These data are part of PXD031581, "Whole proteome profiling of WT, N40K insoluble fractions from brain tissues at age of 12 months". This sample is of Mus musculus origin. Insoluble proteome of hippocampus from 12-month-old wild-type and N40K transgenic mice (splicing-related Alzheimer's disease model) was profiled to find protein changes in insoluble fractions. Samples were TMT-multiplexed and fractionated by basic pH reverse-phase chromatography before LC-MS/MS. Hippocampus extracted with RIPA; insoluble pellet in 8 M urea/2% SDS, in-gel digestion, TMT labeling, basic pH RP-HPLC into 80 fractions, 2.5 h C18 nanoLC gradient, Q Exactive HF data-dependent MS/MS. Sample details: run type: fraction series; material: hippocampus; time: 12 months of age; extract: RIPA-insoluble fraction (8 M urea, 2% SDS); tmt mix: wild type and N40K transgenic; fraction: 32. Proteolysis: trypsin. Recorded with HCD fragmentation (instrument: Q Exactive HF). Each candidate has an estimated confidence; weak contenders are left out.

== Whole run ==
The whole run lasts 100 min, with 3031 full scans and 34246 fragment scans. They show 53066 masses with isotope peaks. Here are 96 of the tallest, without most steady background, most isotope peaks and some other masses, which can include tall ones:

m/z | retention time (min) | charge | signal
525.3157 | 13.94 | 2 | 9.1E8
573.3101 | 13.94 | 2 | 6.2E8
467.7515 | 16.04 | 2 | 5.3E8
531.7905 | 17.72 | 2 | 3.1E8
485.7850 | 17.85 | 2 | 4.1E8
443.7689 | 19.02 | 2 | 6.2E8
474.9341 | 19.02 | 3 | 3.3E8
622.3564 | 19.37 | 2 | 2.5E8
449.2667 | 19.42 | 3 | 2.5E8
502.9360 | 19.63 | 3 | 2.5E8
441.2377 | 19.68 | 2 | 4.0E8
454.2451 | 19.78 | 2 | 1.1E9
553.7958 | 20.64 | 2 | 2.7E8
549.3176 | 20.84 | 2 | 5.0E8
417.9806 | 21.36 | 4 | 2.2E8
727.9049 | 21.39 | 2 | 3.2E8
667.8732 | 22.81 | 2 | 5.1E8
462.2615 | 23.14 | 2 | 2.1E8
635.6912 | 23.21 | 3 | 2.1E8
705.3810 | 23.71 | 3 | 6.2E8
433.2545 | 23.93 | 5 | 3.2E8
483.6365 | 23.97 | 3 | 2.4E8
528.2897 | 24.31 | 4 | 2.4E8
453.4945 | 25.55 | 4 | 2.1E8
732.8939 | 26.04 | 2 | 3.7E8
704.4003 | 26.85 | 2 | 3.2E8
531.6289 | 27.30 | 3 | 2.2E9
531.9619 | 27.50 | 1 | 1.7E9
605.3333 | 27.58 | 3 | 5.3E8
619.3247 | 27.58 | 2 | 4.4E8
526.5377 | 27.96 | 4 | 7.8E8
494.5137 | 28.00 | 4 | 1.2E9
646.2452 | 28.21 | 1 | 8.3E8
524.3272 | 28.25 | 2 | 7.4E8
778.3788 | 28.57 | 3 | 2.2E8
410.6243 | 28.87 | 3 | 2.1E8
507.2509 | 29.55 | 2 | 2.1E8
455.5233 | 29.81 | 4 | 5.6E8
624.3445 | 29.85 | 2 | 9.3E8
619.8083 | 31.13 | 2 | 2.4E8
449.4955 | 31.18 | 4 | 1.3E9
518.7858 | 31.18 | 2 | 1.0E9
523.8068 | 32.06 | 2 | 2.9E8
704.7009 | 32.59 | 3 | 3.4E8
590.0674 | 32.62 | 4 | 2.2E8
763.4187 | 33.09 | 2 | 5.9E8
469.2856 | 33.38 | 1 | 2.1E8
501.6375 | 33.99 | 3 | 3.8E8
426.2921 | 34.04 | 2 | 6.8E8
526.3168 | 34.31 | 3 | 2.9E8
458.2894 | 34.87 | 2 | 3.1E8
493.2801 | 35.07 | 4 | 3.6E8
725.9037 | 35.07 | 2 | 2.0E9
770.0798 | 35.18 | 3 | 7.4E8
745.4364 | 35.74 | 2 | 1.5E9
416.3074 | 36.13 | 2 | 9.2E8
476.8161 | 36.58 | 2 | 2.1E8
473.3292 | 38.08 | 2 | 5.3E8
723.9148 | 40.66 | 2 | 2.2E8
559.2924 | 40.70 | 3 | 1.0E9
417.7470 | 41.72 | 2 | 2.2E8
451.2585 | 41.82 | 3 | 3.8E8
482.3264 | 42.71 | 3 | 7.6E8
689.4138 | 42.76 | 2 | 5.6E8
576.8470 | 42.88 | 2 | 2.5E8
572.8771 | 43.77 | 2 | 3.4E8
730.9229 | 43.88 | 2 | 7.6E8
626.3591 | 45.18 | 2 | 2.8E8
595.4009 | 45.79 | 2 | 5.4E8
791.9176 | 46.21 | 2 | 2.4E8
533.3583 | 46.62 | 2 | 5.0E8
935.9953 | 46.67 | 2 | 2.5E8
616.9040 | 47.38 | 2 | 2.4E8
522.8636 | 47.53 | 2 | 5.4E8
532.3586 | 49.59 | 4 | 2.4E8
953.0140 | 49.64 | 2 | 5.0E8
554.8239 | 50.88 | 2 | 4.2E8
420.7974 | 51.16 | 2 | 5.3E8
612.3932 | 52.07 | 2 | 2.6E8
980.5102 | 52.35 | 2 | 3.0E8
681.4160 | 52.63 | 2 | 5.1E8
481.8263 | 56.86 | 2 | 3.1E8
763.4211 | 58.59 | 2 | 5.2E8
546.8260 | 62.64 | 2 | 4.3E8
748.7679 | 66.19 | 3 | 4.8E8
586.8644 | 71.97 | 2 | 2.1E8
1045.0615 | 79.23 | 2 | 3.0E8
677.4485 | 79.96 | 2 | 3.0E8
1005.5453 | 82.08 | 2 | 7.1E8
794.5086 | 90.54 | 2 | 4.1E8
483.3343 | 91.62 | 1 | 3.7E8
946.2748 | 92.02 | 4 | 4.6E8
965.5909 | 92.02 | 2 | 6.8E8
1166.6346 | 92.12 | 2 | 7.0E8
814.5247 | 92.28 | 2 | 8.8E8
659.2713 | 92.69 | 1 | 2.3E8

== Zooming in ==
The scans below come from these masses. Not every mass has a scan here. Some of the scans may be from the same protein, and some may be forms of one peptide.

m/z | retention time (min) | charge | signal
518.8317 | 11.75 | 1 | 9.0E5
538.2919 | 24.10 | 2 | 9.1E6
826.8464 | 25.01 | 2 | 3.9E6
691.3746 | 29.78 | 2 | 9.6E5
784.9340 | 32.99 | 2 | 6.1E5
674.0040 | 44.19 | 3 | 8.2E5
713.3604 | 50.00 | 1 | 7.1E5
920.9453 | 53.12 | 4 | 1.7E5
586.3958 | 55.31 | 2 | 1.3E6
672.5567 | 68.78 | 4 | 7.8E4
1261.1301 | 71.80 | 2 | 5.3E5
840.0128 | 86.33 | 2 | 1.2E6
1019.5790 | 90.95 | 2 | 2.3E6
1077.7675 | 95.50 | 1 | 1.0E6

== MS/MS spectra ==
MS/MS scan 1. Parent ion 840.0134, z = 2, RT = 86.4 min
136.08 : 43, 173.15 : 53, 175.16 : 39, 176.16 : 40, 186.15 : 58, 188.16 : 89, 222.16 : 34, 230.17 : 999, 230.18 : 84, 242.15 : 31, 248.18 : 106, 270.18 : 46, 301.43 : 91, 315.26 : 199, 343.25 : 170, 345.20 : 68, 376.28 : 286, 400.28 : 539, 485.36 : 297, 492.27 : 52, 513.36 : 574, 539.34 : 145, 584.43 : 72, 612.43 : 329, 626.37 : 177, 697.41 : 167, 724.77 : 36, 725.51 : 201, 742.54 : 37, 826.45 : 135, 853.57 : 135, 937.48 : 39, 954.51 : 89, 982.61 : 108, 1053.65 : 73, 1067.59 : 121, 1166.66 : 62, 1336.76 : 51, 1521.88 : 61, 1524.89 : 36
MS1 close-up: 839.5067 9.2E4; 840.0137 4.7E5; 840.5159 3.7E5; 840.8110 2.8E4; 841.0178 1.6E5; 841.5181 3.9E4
Peak identities:
imm(Y) 136.08
intact tag 230.17
internal-LQ 242.15
internal-GIV 270.18
a1 315.26
b1 343.25
y1 376.28
b2 400.28
a3 485.36
b3 513.36
y2 539.34
a4 584.43
b4 612.43
y3 626.37
y4 697.41
b5 725.51
y5 826.45
b6 853.57
y6-NH3 937.48
y6 954.51
b7 982.61
b8 1053.65
y7 1067.59
y8 1166.66
y10 1336.76
Likeliest peptide: [TMT6plex]-LGIVLQEASYK[TMT6plex] (very high, 99%)

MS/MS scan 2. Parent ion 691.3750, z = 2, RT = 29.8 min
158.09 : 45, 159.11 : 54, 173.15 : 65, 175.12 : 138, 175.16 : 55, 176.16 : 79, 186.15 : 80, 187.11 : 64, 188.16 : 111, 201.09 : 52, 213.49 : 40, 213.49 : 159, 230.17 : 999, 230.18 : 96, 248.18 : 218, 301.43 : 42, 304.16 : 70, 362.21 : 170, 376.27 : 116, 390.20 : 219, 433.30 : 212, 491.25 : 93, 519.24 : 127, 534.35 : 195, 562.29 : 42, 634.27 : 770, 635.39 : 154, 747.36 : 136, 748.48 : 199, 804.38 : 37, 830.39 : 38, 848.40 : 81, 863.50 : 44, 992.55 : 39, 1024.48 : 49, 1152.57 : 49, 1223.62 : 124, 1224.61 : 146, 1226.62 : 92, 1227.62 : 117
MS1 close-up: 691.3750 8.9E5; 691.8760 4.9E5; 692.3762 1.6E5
Peak identities:
intact tag 230.17
a1 362.21
y1 376.27
b1 390.20
y2 433.30
a2 491.25
b2 519.24
y3 534.35
b3 634.27
y4 635.39
b4 747.36
y5 748.48
b5-H2O 830.39
b5 848.40
y6 863.50
y7 992.55
Likeliest peptide: [TMT6plex]-C[Carbamidomethyl]EDLTTGK[TMT6plex] (very high, 99%)

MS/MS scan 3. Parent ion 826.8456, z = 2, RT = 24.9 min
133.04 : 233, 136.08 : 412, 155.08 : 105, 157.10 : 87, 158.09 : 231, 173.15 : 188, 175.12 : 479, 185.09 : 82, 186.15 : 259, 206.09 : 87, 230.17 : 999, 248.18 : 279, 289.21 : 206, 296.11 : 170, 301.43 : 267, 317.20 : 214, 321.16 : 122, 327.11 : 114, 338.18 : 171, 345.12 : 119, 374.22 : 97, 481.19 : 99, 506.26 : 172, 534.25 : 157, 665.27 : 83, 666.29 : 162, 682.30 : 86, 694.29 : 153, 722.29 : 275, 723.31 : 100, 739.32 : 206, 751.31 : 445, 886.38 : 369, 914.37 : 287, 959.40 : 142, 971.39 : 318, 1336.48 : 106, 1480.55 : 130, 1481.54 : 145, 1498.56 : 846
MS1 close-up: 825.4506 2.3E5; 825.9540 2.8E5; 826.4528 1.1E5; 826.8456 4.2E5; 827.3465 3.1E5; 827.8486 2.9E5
Peak identities:
imm(C(cam)) 133.04
imm(Y) 136.08
internal-GP 155.08
internal-PS-CO 157.10
y1-NH3 158.09
y1 175.12
internal-PS 185.09
intact tag 230.17
a1 289.21
b1 317.20
y2-NH3 321.16
internal-PSC[Carbamidomethyl]-H2O 327.11
y2 338.18
internal-PSC[Carbamidomethyl] 345.12
b2 374.22
y3-NH3 481.19
a3 506.26
b3 534.25
y5-NH3 665.27
a4 666.29
y5 682.30
b4 694.29
y6-NH3 722.29
a5 723.31
y6 739.32
b5 751.31
a6 886.38
b6 914.37
y8 959.40
b7 971.39
y11 1336.48
Likeliest peptide: [TMT6plex]-SGC[Carbamidomethyl]C[Carbamidomethyl]GYGPSC[Carbamidomethyl]YR (very high, 99%)

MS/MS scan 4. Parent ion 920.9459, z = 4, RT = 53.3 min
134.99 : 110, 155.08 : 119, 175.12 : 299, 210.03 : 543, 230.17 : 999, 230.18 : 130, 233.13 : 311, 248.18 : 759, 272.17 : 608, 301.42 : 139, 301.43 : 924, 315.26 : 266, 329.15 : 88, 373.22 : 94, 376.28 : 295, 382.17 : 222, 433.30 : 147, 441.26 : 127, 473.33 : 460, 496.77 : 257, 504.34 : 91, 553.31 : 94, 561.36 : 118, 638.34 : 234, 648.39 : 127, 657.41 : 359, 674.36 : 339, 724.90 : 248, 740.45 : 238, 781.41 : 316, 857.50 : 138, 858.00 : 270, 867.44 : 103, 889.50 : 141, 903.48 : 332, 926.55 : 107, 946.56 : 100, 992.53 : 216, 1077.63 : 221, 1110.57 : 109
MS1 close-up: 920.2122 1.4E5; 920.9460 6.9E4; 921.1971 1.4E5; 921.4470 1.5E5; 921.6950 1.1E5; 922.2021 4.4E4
Peak identities: no assignments
Likeliest peptide: not identified

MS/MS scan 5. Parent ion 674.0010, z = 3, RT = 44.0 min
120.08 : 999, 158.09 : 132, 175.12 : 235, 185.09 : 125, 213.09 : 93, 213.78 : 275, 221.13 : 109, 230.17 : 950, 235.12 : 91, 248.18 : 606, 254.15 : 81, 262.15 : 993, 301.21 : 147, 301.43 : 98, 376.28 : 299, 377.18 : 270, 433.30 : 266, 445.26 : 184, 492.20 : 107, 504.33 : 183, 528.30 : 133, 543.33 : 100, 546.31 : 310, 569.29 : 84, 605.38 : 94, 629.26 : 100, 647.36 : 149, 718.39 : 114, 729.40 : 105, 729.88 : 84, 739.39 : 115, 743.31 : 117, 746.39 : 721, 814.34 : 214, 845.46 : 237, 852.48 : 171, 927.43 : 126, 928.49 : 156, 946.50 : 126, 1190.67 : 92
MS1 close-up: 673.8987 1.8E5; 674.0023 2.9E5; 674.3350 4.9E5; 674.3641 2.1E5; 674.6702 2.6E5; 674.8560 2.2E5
Peak identities:
imm(F) 120.08
y1-NH3 158.09
y1 175.12
intact tag 230.17
y2 262.15
y3 377.18
b2 445.26
y4 492.20
b3-H2O 528.30
b3 546.31
y5 629.26
a5 718.39
y6 743.31
b5 746.39
y7 814.34
b6 845.46
y8 927.43
b7-H2O 928.49
b7 946.50
Likeliest peptide: [TMT6plex]-SQTEAVTFLANHDDSR (very high, 99%)

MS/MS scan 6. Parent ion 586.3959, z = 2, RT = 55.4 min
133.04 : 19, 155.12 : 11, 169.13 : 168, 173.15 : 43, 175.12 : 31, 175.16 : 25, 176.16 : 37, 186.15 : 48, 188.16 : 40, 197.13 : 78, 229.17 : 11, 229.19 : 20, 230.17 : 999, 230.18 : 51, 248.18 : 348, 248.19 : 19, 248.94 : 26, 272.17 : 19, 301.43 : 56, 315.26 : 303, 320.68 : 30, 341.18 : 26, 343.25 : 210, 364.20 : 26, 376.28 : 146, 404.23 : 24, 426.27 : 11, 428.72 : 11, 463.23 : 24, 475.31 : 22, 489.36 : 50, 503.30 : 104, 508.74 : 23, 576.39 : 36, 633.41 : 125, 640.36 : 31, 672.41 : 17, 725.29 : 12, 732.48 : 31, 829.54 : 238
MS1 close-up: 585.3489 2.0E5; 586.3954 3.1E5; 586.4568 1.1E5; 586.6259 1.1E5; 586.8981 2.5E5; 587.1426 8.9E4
Peak identities:
intact tag 230.17
a1 315.26
internal-PVGS 341.18
b1 343.25
y1 376.28
y2 489.36
y3 576.39
y4 633.41
y5 732.48
y6 829.54
Likeliest peptide: [TMT6plex]-IPVGSLK[TMT6plex] (very high, 99%)

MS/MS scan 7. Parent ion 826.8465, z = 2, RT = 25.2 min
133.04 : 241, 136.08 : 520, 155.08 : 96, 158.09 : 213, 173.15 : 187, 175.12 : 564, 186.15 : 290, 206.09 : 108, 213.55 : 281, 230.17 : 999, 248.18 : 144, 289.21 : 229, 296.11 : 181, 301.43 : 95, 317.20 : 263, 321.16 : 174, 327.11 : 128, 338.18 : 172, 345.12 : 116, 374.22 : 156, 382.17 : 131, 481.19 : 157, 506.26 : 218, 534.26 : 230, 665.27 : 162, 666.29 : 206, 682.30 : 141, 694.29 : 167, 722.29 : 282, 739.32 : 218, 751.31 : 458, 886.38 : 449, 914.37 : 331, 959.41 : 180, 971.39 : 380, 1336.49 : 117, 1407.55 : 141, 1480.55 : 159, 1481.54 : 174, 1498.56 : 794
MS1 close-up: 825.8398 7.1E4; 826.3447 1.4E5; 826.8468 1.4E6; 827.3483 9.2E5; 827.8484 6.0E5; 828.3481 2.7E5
Same precursor as scan 3 and at about the same time. Shared peaks include scan 3's b6, b7, y1, y2, y5, y6, y8 and y11.
Peak identities:
imm(C(cam)) 133.04
imm(Y) 136.08
internal-GP 155.08
y1-NH3 158.09
y1 175.12
intact tag 230.17
a1 289.21
b1 317.20
y2-NH3 321.16
internal-PSC[Carbamidomethyl]-H2O 327.11
y2 338.18
internal-PSC[Carbamidomethyl] 345.12
b2 374.22
y3-NH3 481.19
a3 506.26
b3 534.26
y5-NH3 665.27
a4 666.29
y5 682.30
b4 694.29
y6-NH3 722.29
y6 739.32
b5 751.31
a6 886.38
b6 914.37
y8 959.41
b7 971.39
y11 1336.49
Likeliest peptide: [TMT6plex]-SGC[Carbamidomethyl]C[Carbamidomethyl]GYGPSC[Carbamidomethyl]YR (very high, 99%)

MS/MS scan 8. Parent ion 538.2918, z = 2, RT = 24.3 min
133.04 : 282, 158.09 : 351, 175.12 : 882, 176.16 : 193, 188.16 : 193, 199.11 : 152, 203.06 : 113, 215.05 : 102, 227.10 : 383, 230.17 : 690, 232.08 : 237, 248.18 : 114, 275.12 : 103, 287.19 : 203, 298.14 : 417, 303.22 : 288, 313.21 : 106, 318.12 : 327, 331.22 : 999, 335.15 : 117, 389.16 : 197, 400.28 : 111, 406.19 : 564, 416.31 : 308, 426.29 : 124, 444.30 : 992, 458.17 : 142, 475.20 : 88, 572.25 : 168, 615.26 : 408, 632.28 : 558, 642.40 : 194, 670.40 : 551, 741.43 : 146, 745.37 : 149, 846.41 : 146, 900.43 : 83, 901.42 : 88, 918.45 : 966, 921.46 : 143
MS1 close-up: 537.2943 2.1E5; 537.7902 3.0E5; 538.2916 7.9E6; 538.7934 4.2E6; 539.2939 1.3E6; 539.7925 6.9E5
Peak identities:
imm(C(cam)) 133.04
y1-NH3 158.09
y1 175.12
internal-PE-CO 199.11
internal-PE 227.10
intact tag 230.17
internal-AC[Carbamidomethyl] 232.08
internal-PEA 298.14
a1 303.22
y2-NH3 318.12
b1 331.22
y2 335.15
y3-NH3 389.16
y3 406.19
a2 416.31
b2-H2O 426.29
b2 444.30
internal-PEAC[Carbamidomethyl] 458.17
y5-NH3 615.26
y5 632.28
a4 642.40
b4 670.40
b5 741.43
y6 745.37
Likeliest peptide: [TMT6plex]-TIPEAC[Carbamidomethyl]R (very high, 99%)

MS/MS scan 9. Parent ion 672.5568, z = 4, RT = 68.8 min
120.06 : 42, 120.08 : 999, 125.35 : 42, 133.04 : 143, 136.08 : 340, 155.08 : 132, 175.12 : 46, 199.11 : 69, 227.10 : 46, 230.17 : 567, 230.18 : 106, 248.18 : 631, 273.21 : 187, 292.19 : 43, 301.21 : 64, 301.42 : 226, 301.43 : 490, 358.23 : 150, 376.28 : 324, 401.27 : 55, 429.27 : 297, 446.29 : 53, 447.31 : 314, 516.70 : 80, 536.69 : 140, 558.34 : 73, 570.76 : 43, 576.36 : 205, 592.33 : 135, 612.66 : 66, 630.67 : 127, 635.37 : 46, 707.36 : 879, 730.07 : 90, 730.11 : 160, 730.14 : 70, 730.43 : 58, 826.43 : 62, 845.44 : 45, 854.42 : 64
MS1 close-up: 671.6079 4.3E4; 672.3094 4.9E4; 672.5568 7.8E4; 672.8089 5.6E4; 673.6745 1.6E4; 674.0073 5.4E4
Peak identities: no assignments
Likeliest peptide: no confident match

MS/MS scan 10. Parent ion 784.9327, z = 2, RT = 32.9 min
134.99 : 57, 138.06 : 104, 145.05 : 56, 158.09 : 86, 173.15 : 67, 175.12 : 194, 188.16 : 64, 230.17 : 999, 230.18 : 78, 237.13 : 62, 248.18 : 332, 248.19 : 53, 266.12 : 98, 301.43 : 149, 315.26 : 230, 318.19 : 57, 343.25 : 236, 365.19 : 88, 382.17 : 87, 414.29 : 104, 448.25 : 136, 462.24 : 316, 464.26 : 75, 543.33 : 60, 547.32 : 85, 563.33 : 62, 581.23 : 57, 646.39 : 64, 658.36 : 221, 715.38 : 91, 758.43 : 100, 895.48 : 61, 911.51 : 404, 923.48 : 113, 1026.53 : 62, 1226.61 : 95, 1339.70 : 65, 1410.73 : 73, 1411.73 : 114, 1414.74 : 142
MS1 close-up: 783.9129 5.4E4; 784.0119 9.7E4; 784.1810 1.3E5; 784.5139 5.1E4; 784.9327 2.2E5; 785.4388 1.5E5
Peak identities:
y1-NH3 158.09
y1 175.12
intact tag 230.17
internal-HV 237.13
internal-GAH 266.12
a1 315.26
b1 343.25
internal-GAHV 365.19
b2 414.29
y4 448.25
b7^2 462.24
b3 543.33
y5 547.32
y6 646.39
b4 658.36
b5 715.38
a7 895.48
y9 911.51
b7 923.48
y10 1026.53
y12 1226.61
Likeliest peptide: [TMT6plex]-LAEDGAHVVVSSR (very high, 99%)

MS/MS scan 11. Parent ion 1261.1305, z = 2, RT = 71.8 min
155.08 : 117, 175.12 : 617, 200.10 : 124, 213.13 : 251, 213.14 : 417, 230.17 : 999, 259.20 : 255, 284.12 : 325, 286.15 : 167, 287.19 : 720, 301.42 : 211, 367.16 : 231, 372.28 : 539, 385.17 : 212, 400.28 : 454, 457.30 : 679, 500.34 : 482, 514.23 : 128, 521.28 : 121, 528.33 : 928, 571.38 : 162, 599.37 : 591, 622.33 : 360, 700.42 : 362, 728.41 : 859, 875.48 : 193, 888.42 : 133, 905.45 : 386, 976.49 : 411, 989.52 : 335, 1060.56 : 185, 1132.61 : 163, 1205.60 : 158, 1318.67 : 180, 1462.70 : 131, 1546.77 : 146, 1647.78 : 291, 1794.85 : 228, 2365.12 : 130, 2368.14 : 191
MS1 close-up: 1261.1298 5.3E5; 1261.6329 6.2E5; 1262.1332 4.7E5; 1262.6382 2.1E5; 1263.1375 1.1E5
Peak identities:
internal-PG 155.08
y1 175.12
internal-AQ 200.10
intact tag 230.17
a1 259.20
internal-PGE 284.12
y2-NH3 286.15
b1 287.19
a2 372.28
internal-PGET 385.17
b2 400.28
b3 457.30
a4 500.34
y4 521.28
b4 528.33
a5 571.38
b5 599.37
y5 622.33
a6 700.42
b6 728.41
b7 875.48
y8-NH3 888.42
y8 905.45
y9 976.49
b9 989.52
b10 1060.56
Likeliest peptide: [TMT6plex]-GLGAAEFGGAAGEVEAPGETFAQR (very high, 99%)

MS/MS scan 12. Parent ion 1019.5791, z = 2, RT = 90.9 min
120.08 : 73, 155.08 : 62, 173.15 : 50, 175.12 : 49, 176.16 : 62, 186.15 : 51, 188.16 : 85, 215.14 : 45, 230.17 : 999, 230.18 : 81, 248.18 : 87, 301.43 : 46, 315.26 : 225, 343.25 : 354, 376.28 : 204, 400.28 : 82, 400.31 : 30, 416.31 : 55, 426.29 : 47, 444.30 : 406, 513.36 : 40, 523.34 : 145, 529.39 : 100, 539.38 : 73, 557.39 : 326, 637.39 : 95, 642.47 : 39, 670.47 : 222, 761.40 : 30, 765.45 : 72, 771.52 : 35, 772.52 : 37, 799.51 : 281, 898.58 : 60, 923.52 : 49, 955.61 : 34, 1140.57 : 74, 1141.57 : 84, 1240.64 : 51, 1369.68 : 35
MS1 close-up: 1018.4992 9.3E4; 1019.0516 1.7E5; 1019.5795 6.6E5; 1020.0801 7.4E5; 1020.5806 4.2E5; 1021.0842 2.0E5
Peak identities:
imm(F) 120.08
internal-TL 215.14
intact tag 230.17
a1 315.26
b1 343.25
y1 376.28
a2 416.31
b2-H2O 426.29
b2 444.30
y2 523.34
a3 529.39
b3-H2O 539.38
b3 557.39
y3 637.39
a4 642.47
b4 670.47
y5 765.45
a5 771.52
b5 799.51
b6 898.58
y7 923.52
b7 955.61
y9 1140.57
y9 isotope 1141.57
Likeliest peptide: [TMT6plex]-LTLLEVGC[Carbamidomethyl]GTGANFK[TMT6plex] (very high, 99%)

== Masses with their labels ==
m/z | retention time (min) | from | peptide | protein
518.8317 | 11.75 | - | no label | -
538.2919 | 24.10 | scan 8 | [TMT6plex]-TIPEAC[Carbamidomethyl]R | Fbln5
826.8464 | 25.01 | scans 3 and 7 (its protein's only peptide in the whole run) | [TMT6plex]-SGC[Carbamidomethyl]C[Carbamidomethyl]GYGPSC[Carbamidomethyl]YR | Krtap6-2 (or a close relative), a contaminant (rests on one peptide)
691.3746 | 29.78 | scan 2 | [TMT6plex]-C[Carbamidomethyl]EDLTTGK[TMT6plex] | Atrn
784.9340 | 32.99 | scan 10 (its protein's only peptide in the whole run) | [TMT6plex]-LAEDGAHVVVSSR | Dhrs4 (rests on one peptide)
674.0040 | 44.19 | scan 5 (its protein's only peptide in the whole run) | [TMT6plex]-SQTEAVTFLANHDDSR | Poldip2 (rests on one peptide)
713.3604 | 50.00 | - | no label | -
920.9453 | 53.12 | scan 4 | no label | -
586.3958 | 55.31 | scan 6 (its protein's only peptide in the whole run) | [TMT6plex]-IPVGSLK[TMT6plex] | Scg2 (rests on one peptide)
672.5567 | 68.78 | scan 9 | no label | -
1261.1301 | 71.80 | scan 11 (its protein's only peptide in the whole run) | [TMT6plex]-GLGAAEFGGAAGEVEAPGETFAQR | Polr2m (rests on one peptide)
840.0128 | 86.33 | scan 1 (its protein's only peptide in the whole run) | [TMT6plex]-LGIVLQEASYK[TMT6plex] | Coro2a (rests on one peptide)
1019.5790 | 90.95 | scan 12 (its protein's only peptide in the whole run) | [TMT6plex]-LTLLEVGC[Carbamidomethyl]GTGANFK[TMT6plex] | Methig1 (rests on one peptide)
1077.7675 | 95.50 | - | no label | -